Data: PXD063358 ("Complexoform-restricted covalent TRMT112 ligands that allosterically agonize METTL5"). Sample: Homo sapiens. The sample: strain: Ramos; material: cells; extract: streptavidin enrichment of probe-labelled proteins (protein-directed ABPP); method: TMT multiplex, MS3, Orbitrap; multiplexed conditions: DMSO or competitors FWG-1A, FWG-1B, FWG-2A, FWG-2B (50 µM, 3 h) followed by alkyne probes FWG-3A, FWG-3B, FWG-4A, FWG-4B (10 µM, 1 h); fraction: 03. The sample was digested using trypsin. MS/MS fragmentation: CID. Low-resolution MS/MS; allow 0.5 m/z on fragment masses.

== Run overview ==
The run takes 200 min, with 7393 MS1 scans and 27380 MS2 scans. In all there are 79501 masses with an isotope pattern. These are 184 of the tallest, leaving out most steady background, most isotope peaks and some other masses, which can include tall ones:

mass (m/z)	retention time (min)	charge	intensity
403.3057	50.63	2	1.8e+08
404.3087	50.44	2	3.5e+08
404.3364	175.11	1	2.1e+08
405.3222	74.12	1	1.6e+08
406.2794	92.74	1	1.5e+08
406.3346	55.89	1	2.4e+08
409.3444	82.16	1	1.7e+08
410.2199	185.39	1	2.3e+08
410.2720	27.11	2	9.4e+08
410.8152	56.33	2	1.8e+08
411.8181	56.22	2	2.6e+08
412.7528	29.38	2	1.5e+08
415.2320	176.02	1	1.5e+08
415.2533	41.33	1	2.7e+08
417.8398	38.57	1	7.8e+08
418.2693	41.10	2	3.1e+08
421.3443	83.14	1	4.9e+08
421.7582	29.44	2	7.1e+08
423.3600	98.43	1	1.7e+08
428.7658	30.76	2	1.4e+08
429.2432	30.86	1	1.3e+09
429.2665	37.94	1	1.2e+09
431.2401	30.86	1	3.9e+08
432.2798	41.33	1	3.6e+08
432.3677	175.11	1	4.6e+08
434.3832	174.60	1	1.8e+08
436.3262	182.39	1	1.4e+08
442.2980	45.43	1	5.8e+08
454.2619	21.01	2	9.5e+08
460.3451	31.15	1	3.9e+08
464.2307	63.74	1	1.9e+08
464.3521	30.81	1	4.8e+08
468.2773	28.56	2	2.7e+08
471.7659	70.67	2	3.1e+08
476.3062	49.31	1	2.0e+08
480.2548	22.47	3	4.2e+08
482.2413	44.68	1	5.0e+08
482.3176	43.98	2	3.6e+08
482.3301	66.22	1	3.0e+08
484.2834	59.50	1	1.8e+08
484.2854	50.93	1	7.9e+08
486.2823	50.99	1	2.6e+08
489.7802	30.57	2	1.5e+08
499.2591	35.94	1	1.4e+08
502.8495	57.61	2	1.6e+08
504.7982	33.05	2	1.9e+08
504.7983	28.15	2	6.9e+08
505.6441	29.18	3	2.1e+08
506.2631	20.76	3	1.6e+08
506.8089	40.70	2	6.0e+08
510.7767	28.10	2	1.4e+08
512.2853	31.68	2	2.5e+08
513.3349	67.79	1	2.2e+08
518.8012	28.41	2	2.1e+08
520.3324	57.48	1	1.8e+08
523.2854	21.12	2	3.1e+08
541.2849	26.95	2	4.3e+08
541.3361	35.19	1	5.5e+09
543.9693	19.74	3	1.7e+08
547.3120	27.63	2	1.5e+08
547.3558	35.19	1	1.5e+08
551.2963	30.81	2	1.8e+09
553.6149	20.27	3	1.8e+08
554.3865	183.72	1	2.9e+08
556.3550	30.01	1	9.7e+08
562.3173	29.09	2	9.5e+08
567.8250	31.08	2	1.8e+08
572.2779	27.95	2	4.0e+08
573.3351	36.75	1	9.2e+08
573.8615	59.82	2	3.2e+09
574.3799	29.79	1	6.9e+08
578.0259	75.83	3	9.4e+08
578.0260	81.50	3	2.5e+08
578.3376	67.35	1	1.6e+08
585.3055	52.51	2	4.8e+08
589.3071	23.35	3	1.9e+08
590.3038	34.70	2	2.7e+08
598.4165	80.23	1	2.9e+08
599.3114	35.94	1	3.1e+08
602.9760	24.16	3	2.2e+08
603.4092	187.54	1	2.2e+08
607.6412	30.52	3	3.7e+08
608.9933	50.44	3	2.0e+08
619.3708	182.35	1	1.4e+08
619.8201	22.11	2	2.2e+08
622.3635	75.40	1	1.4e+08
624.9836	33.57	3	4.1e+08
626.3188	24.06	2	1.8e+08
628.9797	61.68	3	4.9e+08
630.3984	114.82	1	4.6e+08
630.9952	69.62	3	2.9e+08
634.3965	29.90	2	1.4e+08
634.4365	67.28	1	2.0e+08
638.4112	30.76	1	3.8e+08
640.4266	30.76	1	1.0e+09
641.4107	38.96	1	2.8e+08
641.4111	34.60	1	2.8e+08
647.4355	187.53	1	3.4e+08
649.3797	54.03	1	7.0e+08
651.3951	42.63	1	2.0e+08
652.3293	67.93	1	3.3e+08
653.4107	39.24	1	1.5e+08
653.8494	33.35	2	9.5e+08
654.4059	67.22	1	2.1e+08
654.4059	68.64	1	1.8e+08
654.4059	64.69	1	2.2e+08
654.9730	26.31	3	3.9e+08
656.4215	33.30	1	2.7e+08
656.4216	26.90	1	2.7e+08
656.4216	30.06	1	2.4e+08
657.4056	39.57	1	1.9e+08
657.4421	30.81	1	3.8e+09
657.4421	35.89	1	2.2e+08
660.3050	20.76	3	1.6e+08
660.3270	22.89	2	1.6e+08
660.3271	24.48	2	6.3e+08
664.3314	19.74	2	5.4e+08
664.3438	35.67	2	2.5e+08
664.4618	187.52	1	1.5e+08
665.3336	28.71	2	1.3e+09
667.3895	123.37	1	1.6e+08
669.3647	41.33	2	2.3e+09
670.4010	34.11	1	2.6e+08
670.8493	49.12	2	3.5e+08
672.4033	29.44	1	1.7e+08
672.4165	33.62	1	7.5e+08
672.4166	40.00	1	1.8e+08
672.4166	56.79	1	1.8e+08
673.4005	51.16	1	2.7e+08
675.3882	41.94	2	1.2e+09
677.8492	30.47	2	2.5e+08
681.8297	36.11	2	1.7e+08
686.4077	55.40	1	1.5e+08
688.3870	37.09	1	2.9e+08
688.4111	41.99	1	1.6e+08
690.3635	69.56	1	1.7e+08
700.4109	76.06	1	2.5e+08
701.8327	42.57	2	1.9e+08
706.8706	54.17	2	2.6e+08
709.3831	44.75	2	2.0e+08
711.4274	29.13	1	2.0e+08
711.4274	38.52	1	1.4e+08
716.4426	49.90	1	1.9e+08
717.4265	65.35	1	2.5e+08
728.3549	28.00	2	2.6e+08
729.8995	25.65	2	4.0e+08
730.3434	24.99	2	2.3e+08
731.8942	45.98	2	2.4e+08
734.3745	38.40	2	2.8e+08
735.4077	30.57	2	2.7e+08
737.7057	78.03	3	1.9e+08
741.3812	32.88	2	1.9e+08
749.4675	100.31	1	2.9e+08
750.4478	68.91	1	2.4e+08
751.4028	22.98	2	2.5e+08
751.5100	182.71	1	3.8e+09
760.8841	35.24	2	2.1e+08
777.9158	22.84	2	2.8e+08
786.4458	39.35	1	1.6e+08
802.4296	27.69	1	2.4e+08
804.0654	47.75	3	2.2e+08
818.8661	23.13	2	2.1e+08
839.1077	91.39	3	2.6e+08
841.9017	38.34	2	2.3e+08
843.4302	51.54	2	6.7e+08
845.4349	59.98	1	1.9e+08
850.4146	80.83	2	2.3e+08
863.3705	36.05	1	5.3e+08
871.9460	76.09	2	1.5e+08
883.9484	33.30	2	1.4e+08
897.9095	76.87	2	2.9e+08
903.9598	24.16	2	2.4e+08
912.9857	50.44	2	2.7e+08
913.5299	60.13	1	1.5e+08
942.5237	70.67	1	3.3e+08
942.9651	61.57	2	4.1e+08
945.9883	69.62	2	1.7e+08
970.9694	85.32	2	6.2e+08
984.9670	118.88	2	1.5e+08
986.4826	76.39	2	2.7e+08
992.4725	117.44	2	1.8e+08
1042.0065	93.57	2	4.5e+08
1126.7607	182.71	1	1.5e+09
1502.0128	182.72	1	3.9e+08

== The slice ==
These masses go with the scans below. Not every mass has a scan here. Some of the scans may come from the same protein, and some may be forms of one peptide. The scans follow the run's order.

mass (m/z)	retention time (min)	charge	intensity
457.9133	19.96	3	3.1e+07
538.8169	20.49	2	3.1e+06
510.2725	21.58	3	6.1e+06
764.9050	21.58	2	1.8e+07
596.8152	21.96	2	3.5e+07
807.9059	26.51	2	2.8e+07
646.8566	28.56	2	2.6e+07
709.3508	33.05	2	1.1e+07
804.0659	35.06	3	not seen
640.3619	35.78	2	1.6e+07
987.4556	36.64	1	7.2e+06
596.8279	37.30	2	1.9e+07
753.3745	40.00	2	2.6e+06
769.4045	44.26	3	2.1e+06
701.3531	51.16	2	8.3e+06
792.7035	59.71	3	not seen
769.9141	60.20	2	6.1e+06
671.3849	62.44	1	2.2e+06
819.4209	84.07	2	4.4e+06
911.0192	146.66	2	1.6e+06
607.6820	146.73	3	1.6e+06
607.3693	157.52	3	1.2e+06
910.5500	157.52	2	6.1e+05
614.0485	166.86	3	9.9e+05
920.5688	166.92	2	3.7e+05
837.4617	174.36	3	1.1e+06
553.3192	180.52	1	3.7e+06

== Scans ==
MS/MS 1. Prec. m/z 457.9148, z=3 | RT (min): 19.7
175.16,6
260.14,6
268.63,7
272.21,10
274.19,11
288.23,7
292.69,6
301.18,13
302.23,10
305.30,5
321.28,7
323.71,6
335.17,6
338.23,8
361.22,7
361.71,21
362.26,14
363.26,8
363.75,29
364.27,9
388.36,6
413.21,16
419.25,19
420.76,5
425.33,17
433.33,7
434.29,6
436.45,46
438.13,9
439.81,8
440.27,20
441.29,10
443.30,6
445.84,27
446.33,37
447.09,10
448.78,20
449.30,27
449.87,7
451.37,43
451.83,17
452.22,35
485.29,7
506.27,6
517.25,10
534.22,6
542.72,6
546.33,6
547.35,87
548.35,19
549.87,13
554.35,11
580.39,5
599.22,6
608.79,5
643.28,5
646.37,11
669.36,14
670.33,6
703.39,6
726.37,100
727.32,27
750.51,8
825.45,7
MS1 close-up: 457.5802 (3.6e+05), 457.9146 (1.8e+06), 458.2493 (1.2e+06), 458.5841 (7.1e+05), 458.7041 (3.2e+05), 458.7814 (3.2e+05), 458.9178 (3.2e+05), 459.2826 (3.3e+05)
Assigned peaks:
- 175.16: y1
- 288.23: y2
- 425.33: y3
- 554.35: y4
- 669.36: y5
- 335.17: y5^2
- 726.37: y6
- 363.75: y6^2
- 825.45: y7
- 413.21: y7^2
- 419.25: b1
- 547.35: b2
- 646.37: b3
- 703.39: b4
- 542.72: b7^2
- 548.35: b2 isotope
- 670.33: y5 isotope
- 727.32: y6 isotope
Rank 1: [+304.2071]-NQVGDEHLR
Posterior probability: 0.99
Other contenders: none close

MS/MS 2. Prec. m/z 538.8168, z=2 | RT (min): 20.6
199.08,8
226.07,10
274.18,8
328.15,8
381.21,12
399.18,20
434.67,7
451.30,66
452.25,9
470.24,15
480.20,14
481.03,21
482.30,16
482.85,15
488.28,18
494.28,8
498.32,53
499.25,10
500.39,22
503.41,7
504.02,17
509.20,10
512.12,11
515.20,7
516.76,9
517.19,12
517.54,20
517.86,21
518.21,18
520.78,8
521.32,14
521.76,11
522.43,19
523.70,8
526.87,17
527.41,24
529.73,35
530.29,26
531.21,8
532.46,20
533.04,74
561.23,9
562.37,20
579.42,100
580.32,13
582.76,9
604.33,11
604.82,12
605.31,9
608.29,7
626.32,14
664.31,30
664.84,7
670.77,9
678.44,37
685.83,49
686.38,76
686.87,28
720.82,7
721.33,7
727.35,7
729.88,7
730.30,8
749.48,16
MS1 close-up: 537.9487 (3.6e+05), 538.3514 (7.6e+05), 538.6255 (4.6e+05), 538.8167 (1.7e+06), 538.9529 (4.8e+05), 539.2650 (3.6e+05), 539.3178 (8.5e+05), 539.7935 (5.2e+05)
Assigned peaks:
- 451.30: y1
- 579.42: y2
- 678.44: y3
- 749.48: y4
- 488.28: y6^2
- 199.08: b2
- 328.15: b3
- 399.18: b4
- 498.32: b5
- 626.32: b6
- 562.37: y2-NH3
- 381.21: b4-H2O
- 480.20: b5-H2O
- 608.29: b6-H2O
- 529.73: prec-H2O^2
- 452.25: y1 isotope
- 499.25: b5 isotope
- 580.32: y2 isotope
Rank 1: TPEAVQK[+304.2071]
Posterior probability: 0.99
Other contenders: none close

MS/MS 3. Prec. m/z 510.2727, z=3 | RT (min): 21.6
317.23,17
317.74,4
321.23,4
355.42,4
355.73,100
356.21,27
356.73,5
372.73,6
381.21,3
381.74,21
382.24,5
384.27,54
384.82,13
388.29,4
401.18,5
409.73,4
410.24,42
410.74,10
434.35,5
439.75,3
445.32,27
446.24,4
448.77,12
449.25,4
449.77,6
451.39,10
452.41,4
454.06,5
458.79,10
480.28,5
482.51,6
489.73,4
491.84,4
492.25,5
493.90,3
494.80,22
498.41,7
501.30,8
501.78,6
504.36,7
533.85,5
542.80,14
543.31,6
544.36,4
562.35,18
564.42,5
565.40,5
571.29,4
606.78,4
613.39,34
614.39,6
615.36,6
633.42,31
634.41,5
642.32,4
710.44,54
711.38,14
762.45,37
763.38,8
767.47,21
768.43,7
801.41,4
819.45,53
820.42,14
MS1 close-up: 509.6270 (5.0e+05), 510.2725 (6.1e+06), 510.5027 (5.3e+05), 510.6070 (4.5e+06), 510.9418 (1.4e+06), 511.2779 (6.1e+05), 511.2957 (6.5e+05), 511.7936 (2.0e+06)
Assigned peaks:
- 317.23: y3
- 388.29: y4
- 445.32: y5
- 613.39: y7
- 710.44: y8
- 355.73: y8^2
- 767.47: y9
- 384.27: y9^2
- 448.77: y10^2
- 434.35: b1
- 562.35: b3
- 633.42: b4
- 762.45: b5
- 381.74: b5^2
- 819.45: b6
- 410.24: b6^2
- 458.79: b7^2
- 542.80: b9^2
- 615.36: b4-H2O
- 801.41: b6-H2O
- 446.24: y5 isotope
- 614.39: y7 isotope
- 634.41: b4 isotope
- 711.38: y8 isotope
- 763.38: b5 isotope
- 768.43: y9 isotope
- 820.42: b6 isotope
Rank 1: [+304.2071]-EAGAEGPPAGAAAR
Posterior probability: 0.99
Other contenders: none close

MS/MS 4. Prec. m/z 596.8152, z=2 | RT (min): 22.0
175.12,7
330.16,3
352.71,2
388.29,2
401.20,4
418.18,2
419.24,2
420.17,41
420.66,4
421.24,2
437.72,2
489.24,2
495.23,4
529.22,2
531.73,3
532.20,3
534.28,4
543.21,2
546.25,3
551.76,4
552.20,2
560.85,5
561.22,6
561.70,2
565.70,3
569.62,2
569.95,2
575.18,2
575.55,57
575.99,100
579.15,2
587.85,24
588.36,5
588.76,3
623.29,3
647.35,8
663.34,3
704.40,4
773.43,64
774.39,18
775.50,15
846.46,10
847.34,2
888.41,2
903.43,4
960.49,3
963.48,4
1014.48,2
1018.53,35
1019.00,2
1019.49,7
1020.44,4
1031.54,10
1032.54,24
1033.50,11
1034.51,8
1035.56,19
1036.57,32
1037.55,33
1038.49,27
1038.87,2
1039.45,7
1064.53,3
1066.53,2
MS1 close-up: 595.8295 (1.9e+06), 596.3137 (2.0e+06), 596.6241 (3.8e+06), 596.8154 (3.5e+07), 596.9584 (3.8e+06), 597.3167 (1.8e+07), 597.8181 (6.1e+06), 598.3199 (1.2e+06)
Assigned peaks:
- 175.12: y1
- 418.18: y4
- 489.24: y5
- 546.25: y6
- 773.43: y9
- 420.17: b1
- 534.28: b3
- 647.35: b4
- 704.40: b5
- 846.46: b7
- 903.43: b8
- 1018.53: b9
- 401.20: y4-NH3
- 529.22: y6-NH3
- 587.85: prec-H2O^2
- 774.39: y9 isotope
- 847.34: b7 isotope
Rank 1: [+304.2071]-DGGLGAAGDR
Posterior probability: 0.99
Other contenders: none close

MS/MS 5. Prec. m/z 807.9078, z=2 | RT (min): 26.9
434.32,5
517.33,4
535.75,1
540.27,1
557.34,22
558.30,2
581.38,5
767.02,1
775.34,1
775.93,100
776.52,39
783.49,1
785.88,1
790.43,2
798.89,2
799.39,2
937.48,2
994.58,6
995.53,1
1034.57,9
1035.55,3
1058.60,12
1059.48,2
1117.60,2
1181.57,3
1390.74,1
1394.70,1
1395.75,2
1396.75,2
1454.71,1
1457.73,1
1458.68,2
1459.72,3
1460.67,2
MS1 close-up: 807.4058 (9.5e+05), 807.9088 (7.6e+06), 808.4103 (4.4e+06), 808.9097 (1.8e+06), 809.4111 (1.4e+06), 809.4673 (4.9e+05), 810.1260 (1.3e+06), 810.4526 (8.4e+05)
Assigned peaks:
- 557.34: y5
- 1034.57: y10
- 1181.57: y11
- 434.32: b1
- 581.38: b2
- 1058.60: b7
- 798.89: prec-H2O^2
- 558.30: y5 isotope
- 1035.55: y10 isotope
- 1059.48: b7 isotope
Rank 1: [+304.2071]-EM[+15.9949]PPGPEPPTSR
Posterior probability: 0.99
Other contenders: none close

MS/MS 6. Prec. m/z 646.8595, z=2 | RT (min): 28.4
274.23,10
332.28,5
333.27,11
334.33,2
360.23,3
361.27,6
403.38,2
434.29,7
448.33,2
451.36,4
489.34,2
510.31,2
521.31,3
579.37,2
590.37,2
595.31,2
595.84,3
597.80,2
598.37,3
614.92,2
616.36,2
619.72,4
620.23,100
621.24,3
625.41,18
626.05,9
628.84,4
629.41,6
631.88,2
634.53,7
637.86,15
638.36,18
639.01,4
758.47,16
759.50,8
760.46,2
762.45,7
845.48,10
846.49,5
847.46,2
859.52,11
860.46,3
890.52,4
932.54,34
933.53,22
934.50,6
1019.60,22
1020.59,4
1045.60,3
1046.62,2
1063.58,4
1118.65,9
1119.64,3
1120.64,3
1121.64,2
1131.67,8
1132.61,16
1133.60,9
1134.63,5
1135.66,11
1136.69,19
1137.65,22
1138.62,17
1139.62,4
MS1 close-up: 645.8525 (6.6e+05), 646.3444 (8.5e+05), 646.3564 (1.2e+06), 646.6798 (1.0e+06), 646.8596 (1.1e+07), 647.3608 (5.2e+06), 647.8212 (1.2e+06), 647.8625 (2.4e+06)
Assigned peaks:
- 274.23: y2
- 859.52: y7
- 434.29: b1
- 521.31: b2
- 634.53: b3
- 762.45: b4
- 890.52: b5
- 1019.60: b6
- 1118.65: b7
- 616.36: b3-H2O
- 637.86: prec-H2O^2
- 860.46: y7 isotope
- 1020.59: b6 isotope
- 1119.64: b7 isotope
Rank 1: [+304.2071]-ESLQQEVR
Posterior probability: 0.99
Other contenders: none close

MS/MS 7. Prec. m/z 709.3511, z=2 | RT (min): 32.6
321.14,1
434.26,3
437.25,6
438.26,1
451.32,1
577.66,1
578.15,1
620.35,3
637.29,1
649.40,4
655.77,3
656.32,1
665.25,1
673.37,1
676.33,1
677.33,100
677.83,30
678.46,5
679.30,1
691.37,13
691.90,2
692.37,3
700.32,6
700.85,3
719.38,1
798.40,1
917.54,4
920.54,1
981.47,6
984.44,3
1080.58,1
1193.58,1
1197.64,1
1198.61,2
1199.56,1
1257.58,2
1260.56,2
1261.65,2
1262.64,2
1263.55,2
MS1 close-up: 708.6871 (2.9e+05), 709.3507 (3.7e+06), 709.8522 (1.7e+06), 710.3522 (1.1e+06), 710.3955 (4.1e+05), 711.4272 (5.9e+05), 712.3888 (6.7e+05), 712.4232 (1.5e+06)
Assigned peaks:
- 437.25: y3
- 984.44: y8
- 434.26: b1
- 620.35: b3
- 719.38: b4
- 981.47: b6
- 691.37: a4
- 700.32: prec-H2O^2
- 438.26: y3 isotope
Rank 1: [+304.2071]-EGEVM[+15.9949]DVYR
Posterior probability: 0.90
Other contenders: none close

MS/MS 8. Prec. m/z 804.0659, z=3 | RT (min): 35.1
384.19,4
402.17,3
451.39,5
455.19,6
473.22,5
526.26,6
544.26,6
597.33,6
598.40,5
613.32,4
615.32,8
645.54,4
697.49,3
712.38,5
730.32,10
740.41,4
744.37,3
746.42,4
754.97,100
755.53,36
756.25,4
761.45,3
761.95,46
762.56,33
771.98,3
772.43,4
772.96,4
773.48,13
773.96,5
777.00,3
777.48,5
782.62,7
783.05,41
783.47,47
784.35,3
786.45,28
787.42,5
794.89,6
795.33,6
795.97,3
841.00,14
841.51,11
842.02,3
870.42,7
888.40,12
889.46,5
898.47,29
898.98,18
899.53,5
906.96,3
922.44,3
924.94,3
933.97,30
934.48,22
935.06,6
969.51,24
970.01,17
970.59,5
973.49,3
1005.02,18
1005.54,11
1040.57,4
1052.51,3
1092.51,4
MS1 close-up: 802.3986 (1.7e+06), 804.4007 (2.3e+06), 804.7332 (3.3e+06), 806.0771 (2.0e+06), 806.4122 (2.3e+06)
Assigned peaks:
- 451.39: y1
- 697.49: y3
- 761.95: y10^2
- 841.00: y12^2
- 933.97: y14^2
- 969.51: y15^2
- 1005.02: y16^2
- 1040.57: y17^2
- 402.17: b5
- 473.22: b6
- 544.26: b7
- 615.32: b8
- 730.32: b9
- 888.40: b11
- 906.96: b19^2
- 384.19: b5-H2O
- 455.19: b6-H2O
- 526.26: b7-H2O
- 597.33: b8-H2O
- 889.46: b11 isotope
Rank 1: SGDAAAAADASPSLNREEVM[+15.9949]K[+304.2071]
Posterior probability: 0.99
Other contenders: none close

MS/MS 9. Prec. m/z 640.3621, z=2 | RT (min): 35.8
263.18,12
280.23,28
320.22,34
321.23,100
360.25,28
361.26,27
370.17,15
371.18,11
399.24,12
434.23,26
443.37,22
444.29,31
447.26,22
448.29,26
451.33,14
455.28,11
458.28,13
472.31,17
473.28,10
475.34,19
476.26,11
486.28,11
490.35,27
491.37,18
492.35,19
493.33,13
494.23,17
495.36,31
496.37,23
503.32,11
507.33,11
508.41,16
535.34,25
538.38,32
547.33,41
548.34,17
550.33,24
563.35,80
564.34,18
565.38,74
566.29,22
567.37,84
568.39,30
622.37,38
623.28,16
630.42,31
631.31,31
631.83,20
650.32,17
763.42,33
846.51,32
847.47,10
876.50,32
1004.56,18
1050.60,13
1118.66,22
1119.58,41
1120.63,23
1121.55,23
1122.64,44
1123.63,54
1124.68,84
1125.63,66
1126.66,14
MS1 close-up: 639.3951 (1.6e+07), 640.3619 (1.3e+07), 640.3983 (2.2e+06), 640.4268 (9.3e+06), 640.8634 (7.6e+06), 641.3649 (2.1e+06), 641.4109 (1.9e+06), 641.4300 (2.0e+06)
Assigned peaks:
- 630.42: y5
- 846.51: y7
- 434.23: b1
- 650.32: b3
- 763.42: b4
- 876.50: b5
- 1004.56: b6
- 503.32: b2-H2O
- 622.37: a3
- 847.47: y7 isotope
Rank 1: [+304.2071]-ESELIQTR
Posterior probability: 0.85
Other contenders: none close

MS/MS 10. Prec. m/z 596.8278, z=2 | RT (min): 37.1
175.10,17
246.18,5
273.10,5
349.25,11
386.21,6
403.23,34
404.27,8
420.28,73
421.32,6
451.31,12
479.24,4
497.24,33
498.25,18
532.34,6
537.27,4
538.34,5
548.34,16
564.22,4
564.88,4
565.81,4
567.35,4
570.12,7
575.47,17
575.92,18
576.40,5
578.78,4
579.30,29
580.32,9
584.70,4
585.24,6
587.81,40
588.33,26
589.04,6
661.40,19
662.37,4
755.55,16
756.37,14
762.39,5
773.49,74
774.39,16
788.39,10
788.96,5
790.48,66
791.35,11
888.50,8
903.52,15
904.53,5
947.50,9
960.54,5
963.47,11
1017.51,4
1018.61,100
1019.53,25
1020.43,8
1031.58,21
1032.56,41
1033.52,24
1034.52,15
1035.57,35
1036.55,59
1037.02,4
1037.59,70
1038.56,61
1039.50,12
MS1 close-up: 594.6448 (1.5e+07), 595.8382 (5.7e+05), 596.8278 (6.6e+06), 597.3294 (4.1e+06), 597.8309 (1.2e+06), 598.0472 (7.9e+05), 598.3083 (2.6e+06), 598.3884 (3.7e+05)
Assigned peaks:
- 175.10: y1
- 403.23: y3
- 532.34: y4
- 773.49: y6
- 420.28: b1
- 548.34: b2
- 661.40: b3
- 790.48: b4
- 903.52: b5
- 1018.61: b6
- 273.10: y2-NH3
- 386.21: y3-NH3
- 762.39: a4
- 587.81: prec-H2O^2
- 404.27: y3 isotope
- 421.32: b1 isotope
- 662.37: b3 isotope
- 774.39: y6 isotope
- 791.35: b4 isotope
- 904.53: b5 isotope
- 1019.53: b6 isotope
Rank 1: [+304.2071]-DQLELDR
Posterior probability: 0.98
Other contenders: none close

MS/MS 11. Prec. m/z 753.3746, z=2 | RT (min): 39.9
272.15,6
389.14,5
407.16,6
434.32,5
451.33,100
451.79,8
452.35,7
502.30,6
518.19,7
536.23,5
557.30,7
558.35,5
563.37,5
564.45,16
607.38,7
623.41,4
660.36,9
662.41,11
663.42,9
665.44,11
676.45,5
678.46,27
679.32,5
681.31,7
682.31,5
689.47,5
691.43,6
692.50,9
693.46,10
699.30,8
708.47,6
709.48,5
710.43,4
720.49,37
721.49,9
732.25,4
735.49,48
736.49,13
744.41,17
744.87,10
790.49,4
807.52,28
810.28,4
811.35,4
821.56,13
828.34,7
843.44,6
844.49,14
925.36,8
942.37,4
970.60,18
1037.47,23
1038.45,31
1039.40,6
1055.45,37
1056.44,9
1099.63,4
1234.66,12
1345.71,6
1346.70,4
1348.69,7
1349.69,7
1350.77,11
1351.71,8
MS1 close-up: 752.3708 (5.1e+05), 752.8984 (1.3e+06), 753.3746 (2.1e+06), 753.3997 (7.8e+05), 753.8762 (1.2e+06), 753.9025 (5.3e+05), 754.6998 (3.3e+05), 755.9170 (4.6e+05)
Assigned peaks:
- 451.33: y1
- 564.45: y2
- 678.46: y3
- 807.52: y4
- 970.60: y5
- 1099.63: y6
- 607.38: y7^2
- 407.16: b3
- 536.23: b4
- 699.30: b5
- 828.34: b6
- 942.37: b7
- 1055.45: b8
- 434.32: y1-NH3
- 660.36: y3-H2O
- 790.49: y4-NH3
- 389.14: b3-H2O
- 518.19: b4-H2O
- 681.31: b5-H2O
- 810.28: b6-H2O
- 811.35: b6-NH3
- 925.36: b7-NH3
- 1037.47: b8-H2O
- 1038.45: b8-NH3
- 744.41: prec-H2O^2
- 679.32: y3 isotope
- 1039.40: b8-NH3 isotope
- 1056.44: b8 isotope
Rank 1: EYNEYENIK[+304.2071]
Posterior probability: 0.99
Other contenders: none close

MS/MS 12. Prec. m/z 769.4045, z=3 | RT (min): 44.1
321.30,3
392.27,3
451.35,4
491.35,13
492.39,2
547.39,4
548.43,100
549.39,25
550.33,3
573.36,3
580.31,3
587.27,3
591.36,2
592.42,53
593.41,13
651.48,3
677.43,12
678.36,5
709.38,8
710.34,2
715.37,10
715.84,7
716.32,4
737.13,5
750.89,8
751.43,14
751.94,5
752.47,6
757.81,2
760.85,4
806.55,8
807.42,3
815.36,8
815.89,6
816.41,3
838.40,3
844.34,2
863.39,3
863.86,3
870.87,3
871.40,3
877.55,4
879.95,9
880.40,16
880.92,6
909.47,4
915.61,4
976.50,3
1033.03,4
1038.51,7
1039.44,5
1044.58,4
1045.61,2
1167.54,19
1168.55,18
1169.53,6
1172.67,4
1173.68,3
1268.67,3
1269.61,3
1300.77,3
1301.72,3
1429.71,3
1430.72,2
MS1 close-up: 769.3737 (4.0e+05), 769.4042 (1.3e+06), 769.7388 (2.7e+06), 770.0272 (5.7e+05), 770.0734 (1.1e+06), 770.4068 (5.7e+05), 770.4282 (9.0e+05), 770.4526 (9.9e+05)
Assigned peaks:
- 451.35: y1
- 548.43: y2
- 677.43: y3
- 806.55: y4
- 877.55: y5
- 760.85: y10^2
- 392.27: b1
- 491.35: b2
- 592.42: b3
- 915.61: b6
- 1044.58: b7
- 1172.67: b8
- 1300.77: b9
- 1429.71: b10
- 715.37: b10^2
- 750.89: b11^2
- 880.40: b13^2
- 492.39: b2 isotope
- 549.39: y2 isotope
- 593.41: b3 isotope
- 678.36: y3 isotope
- 807.42: y4 isotope
- 1045.61: b7 isotope
- 1173.68: b8 isotope
- 1301.72: b9 isotope
- 1430.72: b10 isotope
Rank 1: [+304.2071]-SVTPPEEQQEAEEPK[+304.2071]
Posterior probability: 0.99
Other contenders: none close

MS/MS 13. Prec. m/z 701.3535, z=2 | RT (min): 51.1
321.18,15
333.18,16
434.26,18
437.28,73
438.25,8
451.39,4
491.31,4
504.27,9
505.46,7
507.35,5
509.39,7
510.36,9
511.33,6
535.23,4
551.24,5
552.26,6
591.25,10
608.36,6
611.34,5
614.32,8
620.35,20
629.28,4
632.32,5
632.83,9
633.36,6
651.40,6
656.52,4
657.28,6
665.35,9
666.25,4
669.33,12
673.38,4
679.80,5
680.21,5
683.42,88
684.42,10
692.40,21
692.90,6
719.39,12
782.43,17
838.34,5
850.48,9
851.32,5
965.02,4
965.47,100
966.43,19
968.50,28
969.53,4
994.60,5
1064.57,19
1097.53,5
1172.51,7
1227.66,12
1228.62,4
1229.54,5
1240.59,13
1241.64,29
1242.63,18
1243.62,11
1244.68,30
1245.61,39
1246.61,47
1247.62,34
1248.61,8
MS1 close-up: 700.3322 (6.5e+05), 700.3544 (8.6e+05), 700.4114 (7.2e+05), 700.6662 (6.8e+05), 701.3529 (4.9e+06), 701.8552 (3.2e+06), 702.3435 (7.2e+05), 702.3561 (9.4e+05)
Relative to scan 7, the neutral mass is about 16.00 Da lighter. The peaks in common include that scan's b1, b3, b4 and y3. Moved by the same mass: that scan's b6 to 965.47, y8 to 968.50.
Assigned peaks:
- 437.28: y3
- 552.26: y4
- 683.42: y5
- 782.43: y6
- 968.50: y8
- 434.26: b1
- 491.31: b2
- 620.35: b3
- 719.39: b4
- 850.48: b5
- 965.47: b6
- 1064.57: b7
- 1227.66: b8
- 321.18: y2-NH3
- 535.23: y4-NH3
- 665.35: y5-H2O
- 333.18: y5-H2O^2
- 692.40: prec-H2O^2
- 438.25: y3 isotope
- 684.42: y5 isotope
- 851.32: b5 isotope
- 966.43: b6 isotope
- 969.53: y8 isotope
- 1228.62: b8 isotope
Rank 1: [+304.2071]-EGEVMDVYR
Posterior probability: 0.99
Other contenders: none close

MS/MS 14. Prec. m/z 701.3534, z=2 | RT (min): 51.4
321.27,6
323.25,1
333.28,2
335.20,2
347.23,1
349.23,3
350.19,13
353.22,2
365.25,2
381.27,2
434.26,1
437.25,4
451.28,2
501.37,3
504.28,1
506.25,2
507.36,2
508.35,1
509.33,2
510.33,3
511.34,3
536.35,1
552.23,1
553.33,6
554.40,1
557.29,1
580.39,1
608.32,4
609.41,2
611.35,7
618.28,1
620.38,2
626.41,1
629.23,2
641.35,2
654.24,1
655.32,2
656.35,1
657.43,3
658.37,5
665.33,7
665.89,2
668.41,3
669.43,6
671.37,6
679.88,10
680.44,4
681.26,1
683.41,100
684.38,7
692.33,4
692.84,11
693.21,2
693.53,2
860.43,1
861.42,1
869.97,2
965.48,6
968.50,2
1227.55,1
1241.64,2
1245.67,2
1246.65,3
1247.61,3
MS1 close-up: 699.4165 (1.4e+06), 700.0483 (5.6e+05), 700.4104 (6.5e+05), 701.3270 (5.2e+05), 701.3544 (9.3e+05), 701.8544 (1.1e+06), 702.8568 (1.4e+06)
Same precursor as scan 13 and at about the same time. Recurring here: that scan's b6, y3 and y5.
Assigned peaks:
- 437.25: y3
- 683.41: y5
- 965.48: b6
- 321.27: y2-NH3
- 665.33: y5-H2O
- 692.33: prec-H2O^2
- 684.38: y5 isotope
Rank 1: [+304.2071]-EGEVMDVYR
Posterior probability: 0.98
Other contenders: none close

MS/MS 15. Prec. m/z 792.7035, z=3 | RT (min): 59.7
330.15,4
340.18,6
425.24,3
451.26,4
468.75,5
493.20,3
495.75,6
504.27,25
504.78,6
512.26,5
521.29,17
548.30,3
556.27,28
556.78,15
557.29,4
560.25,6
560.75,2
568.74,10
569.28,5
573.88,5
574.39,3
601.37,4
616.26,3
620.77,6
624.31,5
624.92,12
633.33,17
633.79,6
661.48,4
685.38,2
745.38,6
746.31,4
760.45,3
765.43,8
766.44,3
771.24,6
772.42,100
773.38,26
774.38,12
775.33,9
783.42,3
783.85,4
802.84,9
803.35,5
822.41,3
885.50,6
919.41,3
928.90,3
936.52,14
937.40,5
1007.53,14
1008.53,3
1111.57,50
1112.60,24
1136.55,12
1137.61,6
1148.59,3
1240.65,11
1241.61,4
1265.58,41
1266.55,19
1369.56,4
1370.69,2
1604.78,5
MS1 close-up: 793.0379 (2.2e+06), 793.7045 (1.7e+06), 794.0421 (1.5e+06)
Assigned peaks:
- 425.24: y3
- 512.26: y4
- 772.42: y6
- 885.50: y7
- 1111.57: y9
- 556.27: y9^2
- 1240.65: y10
- 620.77: y10^2
- 1369.56: y11
- 685.38: y11^2
- 521.29: b2
- 765.43: b4
- 822.41: b5
- 936.52: b6
- 1007.53: b7
- 1136.55: b8
- 568.74: b8^2
- 1265.58: b9
- 633.33: b9^2
- 1604.78: b12
- 802.84: b12^2
- 624.31: b9-H2O^2
- 504.27: b7^2 or b2-NH3
- 766.44: b4 isotope
- 773.38: y6 isotope
- 937.40: b6 isotope
- 1008.53: b7 isotope
- 1112.60: y9 isotope
- 1137.61: b8 isotope
- 1241.61: y10 isotope
- 1266.55: b9 isotope
- 1370.69: y11 isotope
Rank 1: [+304.2071]-SEPM[+15.9949]GNAEEPEIPYSYSR
Posterior probability: 0.99
Other contenders: none close

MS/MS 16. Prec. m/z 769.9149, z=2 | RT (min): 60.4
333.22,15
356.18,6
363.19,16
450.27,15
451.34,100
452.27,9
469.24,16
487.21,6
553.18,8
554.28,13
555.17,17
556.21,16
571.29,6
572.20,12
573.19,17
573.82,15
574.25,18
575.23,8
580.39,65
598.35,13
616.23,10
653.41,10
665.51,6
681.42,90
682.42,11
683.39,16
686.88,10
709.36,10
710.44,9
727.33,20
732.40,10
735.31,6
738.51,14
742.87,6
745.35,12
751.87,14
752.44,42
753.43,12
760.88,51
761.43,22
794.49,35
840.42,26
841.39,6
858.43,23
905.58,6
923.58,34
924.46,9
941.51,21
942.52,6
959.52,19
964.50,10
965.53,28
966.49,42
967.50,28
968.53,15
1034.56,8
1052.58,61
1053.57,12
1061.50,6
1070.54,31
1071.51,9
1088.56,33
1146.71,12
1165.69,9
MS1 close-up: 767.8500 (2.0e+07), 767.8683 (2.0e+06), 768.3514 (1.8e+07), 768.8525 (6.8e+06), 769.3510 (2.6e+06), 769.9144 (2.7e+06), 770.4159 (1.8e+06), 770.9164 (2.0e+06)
Assigned peaks:
- 451.34: y1
- 580.39: y2
- 681.42: y3
- 794.49: y4
- 923.58: y5
- 1052.58: y6
- 1165.69: y7
- 487.21: b6
- 616.23: b7
- 745.35: b8
- 858.43: b9
- 959.52: b10
- 1088.56: b11
- 905.58: y5-H2O
- 1034.56: y6-H2O
- 356.18: b5-H2O
- 469.24: b6-H2O
- 598.35: b7-H2O
- 727.33: b8-H2O
- 840.42: b9-H2O
- 941.51: b10-H2O
- 1070.54: b11-H2O
- 760.88: prec-H2O^2
- 452.27: y1 isotope
- 682.42: y3 isotope
- 841.39: b9-H2O isotope
- 924.46: y5 isotope
- 942.52: b10-H2O isotope
- 1053.57: y6 isotope
- 1071.51: b11-H2O isotope
Rank 1: SGGATIEELTEK[+304.2071]
Posterior probability: 0.99
Other contenders: none close

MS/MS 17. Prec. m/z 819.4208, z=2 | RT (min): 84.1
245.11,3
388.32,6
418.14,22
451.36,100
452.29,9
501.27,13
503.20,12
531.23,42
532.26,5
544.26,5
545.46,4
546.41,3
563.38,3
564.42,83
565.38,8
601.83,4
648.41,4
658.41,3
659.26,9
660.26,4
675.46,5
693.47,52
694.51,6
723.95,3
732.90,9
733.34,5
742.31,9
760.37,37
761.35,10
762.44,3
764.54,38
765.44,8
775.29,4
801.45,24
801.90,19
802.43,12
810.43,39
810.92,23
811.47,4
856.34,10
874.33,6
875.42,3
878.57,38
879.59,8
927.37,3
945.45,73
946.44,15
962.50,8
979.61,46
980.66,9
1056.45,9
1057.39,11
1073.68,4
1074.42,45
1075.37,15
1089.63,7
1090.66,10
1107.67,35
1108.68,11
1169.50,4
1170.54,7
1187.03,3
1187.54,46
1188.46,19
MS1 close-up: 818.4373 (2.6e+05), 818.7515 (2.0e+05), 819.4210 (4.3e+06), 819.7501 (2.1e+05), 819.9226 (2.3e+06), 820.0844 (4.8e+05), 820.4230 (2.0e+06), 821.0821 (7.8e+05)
Assigned peaks:
- 451.36: y1
- 564.42: y2
- 693.47: y3
- 764.54: y4
- 878.57: y5
- 979.61: y6
- 1107.67: y7
- 732.90: y10^2
- 418.14: b3
- 531.23: b4
- 659.26: b5
- 760.37: b6
- 874.33: b7
- 945.45: b8
- 1074.42: b9
- 1187.54: b10
- 675.46: y3-H2O
- 962.50: y6-NH3
- 1089.63: y7-H2O
- 1090.66: y7-NH3
- 723.95: y10-H2O^2
- 742.31: b6-H2O
- 856.34: b7-H2O
- 927.37: b8-H2O
- 1056.45: b9-H2O
- 1057.39: b9-NH3
- 1169.50: b10-H2O
- 1170.54: b10-NH3
- 503.20: a4
- 810.43: prec-H2O^2
- 452.29: y1 isotope
- 532.26: b4 isotope
- 565.38: y2 isotope
- 660.26: b5 isotope
- 694.51: y3 isotope
- 761.35: b6 isotope
- 765.44: y4 isotope
- 875.42: b7 isotope
- 879.59: y5 isotope
- 946.44: b8 isotope
- 980.66: y6 isotope
- 1075.37: b9 isotope
- 1108.68: y7 isotope
- 1188.46: b10 isotope
Rank 1: [+42.0106]-MEDIQTNAELK[+304.2071]
Posterior probability: 0.99
Other contenders: none close

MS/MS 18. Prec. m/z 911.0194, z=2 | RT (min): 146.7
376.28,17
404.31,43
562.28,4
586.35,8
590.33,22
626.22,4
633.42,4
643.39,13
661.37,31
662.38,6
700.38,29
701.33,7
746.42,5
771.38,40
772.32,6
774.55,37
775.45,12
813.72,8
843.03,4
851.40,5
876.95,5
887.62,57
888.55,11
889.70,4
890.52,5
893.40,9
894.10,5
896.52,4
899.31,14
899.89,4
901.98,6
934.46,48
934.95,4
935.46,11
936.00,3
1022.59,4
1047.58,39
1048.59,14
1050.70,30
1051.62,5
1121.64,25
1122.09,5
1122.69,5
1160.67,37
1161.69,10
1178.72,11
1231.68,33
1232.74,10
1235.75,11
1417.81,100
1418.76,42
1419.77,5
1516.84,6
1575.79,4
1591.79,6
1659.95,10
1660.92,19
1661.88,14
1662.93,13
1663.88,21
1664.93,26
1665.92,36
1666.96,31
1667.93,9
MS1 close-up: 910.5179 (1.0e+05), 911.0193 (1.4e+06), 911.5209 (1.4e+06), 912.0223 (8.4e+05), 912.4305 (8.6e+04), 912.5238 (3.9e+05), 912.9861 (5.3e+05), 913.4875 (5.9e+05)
Assigned peaks:
- 586.35: y6
- 700.38: y8
- 771.38: y9
- 934.46: y10
- 1047.58: y11
- 1160.67: y12
- 1231.68: y13
- 1417.81: y14
- 404.31: b1
- 590.33: b2
- 661.37: b3
- 774.55: b4
- 887.62: b5
- 1050.70: b6
- 1121.64: b7
- 1178.72: b8
- 1235.75: b9
- 1419.77: b11
- 1575.79: b13
- 376.28: a1
- 562.28: a2
- 633.42: a3
- 746.42: a4
- 1022.59: a6
- 643.39: y7 or b3-H2O
- 901.98: prec-H2O^2
- 662.38: b3 isotope
- 701.33: y8 isotope
- 772.32: y9 isotope
- 775.45: b4 isotope
- 888.55: b5 isotope
- 1048.59: y11 isotope
- 1051.62: b6 isotope
- 1161.69: y12 isotope
- 1232.74: y13 isotope
- 1418.76: y14 isotope
Rank 1: [+304.2071]-VWALLYAGGPSGVAR
Posterior probability: 0.99
Other contenders: none close

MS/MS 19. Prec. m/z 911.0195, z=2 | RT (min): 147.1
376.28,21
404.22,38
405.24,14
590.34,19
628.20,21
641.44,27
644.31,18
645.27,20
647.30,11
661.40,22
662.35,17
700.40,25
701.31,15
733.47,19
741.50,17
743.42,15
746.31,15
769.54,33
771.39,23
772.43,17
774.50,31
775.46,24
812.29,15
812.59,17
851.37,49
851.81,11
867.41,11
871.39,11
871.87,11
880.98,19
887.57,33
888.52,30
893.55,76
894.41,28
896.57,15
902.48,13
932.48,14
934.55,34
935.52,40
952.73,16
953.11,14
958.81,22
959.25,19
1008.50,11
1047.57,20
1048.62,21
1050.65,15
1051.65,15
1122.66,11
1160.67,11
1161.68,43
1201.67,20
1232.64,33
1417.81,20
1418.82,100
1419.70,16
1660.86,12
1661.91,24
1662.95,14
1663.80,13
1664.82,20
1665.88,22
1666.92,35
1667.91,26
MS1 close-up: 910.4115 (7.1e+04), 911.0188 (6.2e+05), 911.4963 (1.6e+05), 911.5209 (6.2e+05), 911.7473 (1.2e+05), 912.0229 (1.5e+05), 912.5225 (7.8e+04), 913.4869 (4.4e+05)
Same precursor as scan 18 and at about the same time. Recurring here: scan 18's b5, b6, y8, y9, y10, y11, y12 and y14.
Assigned peaks:
- 700.40: y8
- 771.39: y9
- 934.55: y10
- 1047.57: y11
- 1160.67: y12
- 1417.81: y14
- 404.22: b1
- 590.34: b2
- 661.40: b3
- 774.50: b4
- 887.57: b5
- 1050.65: b6
- 376.28: a1
- 405.24: b1 isotope
Rank 1: [+304.2071]-VWALLYAGGPSGVAR
Posterior probability: 0.99
Other contenders: none close

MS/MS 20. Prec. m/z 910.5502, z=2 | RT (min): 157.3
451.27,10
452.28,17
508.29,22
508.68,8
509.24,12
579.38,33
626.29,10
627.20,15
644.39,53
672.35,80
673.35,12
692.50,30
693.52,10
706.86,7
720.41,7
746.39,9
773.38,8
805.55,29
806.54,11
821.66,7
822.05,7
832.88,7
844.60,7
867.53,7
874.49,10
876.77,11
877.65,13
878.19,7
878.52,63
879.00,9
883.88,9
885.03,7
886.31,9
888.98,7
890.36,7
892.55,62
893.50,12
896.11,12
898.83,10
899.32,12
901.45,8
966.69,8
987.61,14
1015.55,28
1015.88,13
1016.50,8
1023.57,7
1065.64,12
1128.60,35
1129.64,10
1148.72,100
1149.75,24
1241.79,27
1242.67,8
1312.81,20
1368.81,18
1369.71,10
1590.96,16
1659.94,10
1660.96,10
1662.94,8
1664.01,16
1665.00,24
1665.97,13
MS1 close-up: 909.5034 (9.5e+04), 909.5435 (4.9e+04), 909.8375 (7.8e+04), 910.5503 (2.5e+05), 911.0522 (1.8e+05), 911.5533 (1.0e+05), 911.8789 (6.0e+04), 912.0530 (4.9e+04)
Assigned peaks:
- 451.27: y1
- 508.29: y2
- 579.38: y3
- 692.50: y4
- 805.55: y5
- 1148.72: y8
- 1368.81: y10
- 452.28: b1
- 672.35: b3
- 1015.55: b6
- 1128.60: b7
- 1241.79: b8
- 1312.81: b9
- 644.39: a3
- 901.45: prec-H2O^2
- 673.35: b3 isotope
- 693.52: y4 isotope
- 806.54: y5 isotope
- 1129.64: b7 isotope
- 1149.75: y8 isotope
- 1242.67: b8 isotope
Rank 1: [+304.2071]-FGYPFVIIAGK[+304.2071]
Posterior probability: 0.99
Other contenders: none close

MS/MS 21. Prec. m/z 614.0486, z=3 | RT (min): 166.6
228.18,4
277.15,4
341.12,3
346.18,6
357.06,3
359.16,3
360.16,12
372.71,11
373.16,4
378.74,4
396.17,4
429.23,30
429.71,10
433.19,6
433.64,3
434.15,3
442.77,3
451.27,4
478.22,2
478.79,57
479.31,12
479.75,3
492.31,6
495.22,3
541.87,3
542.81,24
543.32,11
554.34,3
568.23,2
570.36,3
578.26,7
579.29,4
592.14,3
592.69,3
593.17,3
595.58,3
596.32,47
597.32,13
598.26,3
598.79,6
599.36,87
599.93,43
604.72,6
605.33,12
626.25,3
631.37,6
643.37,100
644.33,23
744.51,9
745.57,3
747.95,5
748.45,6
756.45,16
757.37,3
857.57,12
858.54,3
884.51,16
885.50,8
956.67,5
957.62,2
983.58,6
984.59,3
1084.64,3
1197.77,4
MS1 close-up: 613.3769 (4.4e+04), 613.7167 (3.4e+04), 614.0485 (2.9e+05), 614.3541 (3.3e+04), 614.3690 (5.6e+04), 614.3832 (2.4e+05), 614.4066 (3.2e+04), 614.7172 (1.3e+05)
Assigned peaks:
- 346.18: y3
- 433.19: y4
- 643.37: y6
- 756.45: y7
- 378.74: y7^2
- 884.51: y8
- 442.77: y8^2
- 983.58: y9
- 492.31: y9^2
- 605.33: y11^2
- 631.37: b3
- 744.51: b4
- 372.71: b4^2
- 857.57: b5
- 429.23: b5^2
- 956.67: b6
- 478.79: b6^2
- 1084.64: b7
- 542.81: b7^2
- 1197.77: b8
- 599.36: b8^2
- 747.95: b11^2
- 596.32: y11-H2O^2
- 644.33: y6 isotope
- 745.57: b4 isotope
- 757.37: y7 isotope
- 858.54: b5 isotope
- 885.50: y8 isotope
- 957.62: b6 isotope
- 984.59: y9 isotope
Rank 1: [+304.2071]-LVNILVQLPLSGNR
Posterior probability: 0.99
Other contenders: none close

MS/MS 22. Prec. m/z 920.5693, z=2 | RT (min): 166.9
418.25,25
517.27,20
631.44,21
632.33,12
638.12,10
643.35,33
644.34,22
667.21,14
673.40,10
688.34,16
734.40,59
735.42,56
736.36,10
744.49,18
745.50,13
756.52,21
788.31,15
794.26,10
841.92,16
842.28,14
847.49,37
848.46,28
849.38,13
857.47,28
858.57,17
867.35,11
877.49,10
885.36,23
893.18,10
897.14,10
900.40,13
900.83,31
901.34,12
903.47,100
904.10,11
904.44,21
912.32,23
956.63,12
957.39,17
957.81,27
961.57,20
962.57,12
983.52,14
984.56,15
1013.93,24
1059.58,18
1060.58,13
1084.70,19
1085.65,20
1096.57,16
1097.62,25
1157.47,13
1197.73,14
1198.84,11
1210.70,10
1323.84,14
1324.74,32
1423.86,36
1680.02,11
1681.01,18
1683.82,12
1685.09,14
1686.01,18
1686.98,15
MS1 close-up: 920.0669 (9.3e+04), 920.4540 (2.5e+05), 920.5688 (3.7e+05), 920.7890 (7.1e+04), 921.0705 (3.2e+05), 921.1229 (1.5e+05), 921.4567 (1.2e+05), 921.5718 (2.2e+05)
Same neutral mass as scan 21, at another charge and at about the same time. Recurring here: scan 21's b4, b5, b6, b7, b8, y6, y7 and y9.
Assigned peaks:
- 643.35: y6
- 756.52: y7
- 983.52: y9
- 1096.57: y10
- 1323.84: y12
- 418.25: b1
- 517.27: b2
- 631.44: b3
- 744.49: b4
- 857.47: b5
- 956.63: b6
- 1084.70: b7
- 1197.73: b8
- 632.33: b3 isotope
- 858.57: b5 isotope
- 1198.84: b8 isotope
Rank 1: [+304.2071]-LVNILVQLPLSGNR
Posterior probability: 0.99
Other contenders: none close

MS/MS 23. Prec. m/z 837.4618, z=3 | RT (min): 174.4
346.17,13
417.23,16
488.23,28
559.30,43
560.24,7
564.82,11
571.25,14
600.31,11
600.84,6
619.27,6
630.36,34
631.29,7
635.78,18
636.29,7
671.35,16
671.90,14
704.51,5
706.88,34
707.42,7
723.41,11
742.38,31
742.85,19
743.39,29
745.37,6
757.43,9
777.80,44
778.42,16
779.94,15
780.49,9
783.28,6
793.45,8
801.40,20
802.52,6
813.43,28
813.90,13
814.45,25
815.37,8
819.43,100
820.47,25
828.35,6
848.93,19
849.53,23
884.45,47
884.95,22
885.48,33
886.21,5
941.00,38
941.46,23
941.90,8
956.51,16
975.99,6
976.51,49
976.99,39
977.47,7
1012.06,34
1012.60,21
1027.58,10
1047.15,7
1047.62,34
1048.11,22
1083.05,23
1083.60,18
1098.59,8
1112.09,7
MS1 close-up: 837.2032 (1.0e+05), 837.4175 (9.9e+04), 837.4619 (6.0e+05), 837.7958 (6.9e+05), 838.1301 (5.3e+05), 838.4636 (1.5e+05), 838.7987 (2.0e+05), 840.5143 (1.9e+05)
Assigned peaks:
- 346.17: y4
- 417.23: y5
- 488.23: y6
- 559.30: y7
- 630.36: y8
- 743.39: y9
- 814.45: y10
- 885.48: y11
- 956.51: y12
- 1027.58: y13
- 1098.59: y14
- 671.35: b14^2
- 706.88: b15^2
- 742.38: b16^2
- 777.80: b17^2
- 813.43: b18^2
- 848.93: b19^2
- 884.45: b20^2
- 976.51: b22^2
- 1012.06: b23^2
- 1047.62: b24^2
- 1083.05: b25^2
- 1112.09: b26^2
- 941.00: b21^2 or y25^2
- 560.24: y7 isotope
- 815.37: y10 isotope
Rank 1: [+304.2071]-ASAPAAAAAAAAAAAAAAAALAAAAGGGR
Posterior probability: 0.90
Other contenders: none close

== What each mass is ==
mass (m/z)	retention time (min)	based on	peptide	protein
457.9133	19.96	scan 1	[+304.2071]-NQVGDEHLR	EDRF1
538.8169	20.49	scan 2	TPEAVQK[+304.2071]	FASN
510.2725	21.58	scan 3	[+304.2071]-EAGAEGPPAGAAAR	EDRF1
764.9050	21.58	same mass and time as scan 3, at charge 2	[+304.2071]-EAGAEGPPAGAAAR	EDRF1
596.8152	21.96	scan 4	[+304.2071]-DGGLGAAGDR	DOK3
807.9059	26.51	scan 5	[+304.2071]-EM[+15.9949]PPGPEPPTSR	DOK3
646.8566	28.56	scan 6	[+304.2071]-ESLQQEVR	TBC1D2B
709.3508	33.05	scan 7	[+304.2071]-EGEVM[+15.9949]DVYR	IKZF3
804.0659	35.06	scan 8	SGDAAAAADASPSLNREEVM[+15.9949]K[+304.2071]	EDRF1
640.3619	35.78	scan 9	[+304.2071]-ESELIQTR	IKZF3 (or a close relative)
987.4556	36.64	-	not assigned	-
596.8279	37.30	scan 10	[+304.2071]-DQLELDR	TBC1D2B
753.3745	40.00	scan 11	EYNEYENIK[+304.2071]	IKZF3
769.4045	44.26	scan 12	[+304.2071]-SVTPPEEQQEAEEPK[+304.2071]	CDC25B
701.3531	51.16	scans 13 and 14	[+304.2071]-EGEVMDVYR	IKZF3
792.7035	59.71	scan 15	[+304.2071]-SEPM[+15.9949]GNAEEPEIPYSYSR	IKZF3
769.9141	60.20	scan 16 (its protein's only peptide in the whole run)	SGGATIEELTEK[+304.2071]	SON (rests on one peptide)
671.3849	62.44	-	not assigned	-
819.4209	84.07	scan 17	[+42.0106]-MEDIQTNAELK[+304.2071]	IKZF3
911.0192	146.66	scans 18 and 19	[+304.2071]-VWALLYAGGPSGVAR	DOK3
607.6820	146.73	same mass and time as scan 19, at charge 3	[+304.2071]-VWALLYAGGPSGVAR	DOK3
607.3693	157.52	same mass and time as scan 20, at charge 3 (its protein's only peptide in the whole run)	[+304.2071]-FGYPFVIIAGK[+304.2071]	PARS2 (rests on one peptide)
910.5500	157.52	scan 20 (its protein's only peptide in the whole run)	[+304.2071]-FGYPFVIIAGK[+304.2071]	PARS2 (rests on one peptide)
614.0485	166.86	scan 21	[+304.2071]-LVNILVQLPLSGNR	BIRC6
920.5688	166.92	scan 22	[+304.2071]-LVNILVQLPLSGNR	BIRC6
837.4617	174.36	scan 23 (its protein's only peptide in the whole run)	[+304.2071]-ASAPAAAAAAAAAAAAAAAALAAAAGGGR	PHLPP1 (rests on one peptide)
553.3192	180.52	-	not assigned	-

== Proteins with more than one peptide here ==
- Scans 1, 3 and 8: 3 peptides of Erythroid differentiation-related factor 1 (EDRF1, Q3B7T1). These scans cover residues 6-19, 1040-1048 and 1134-1154 of its 1238 residues.
- Scans 4, 5, 18 and 19: 3 peptides of Docking protein 3 (DOK3, Q7L591). These scans cover residues 84-98, 106-115 and 342-353 of its 496 residues.
- Scans 6 and 10: 2 peptides of TBC1 domain family member 2B (TBC1D2B, Q9UPU7). These scans cover residues 420-427 and 482-488 of its 963 residues.
- Scans 7, 9, 11, 13, 14, 15 and 17: 5 peptides of Zinc finger protein Aiolos (IKZF3, Q9UKT9). These scans cover residues 1-11, 74-100, 295-302 and 445-453 of its 509 residues. 1 of the peptides could also come from a close relative.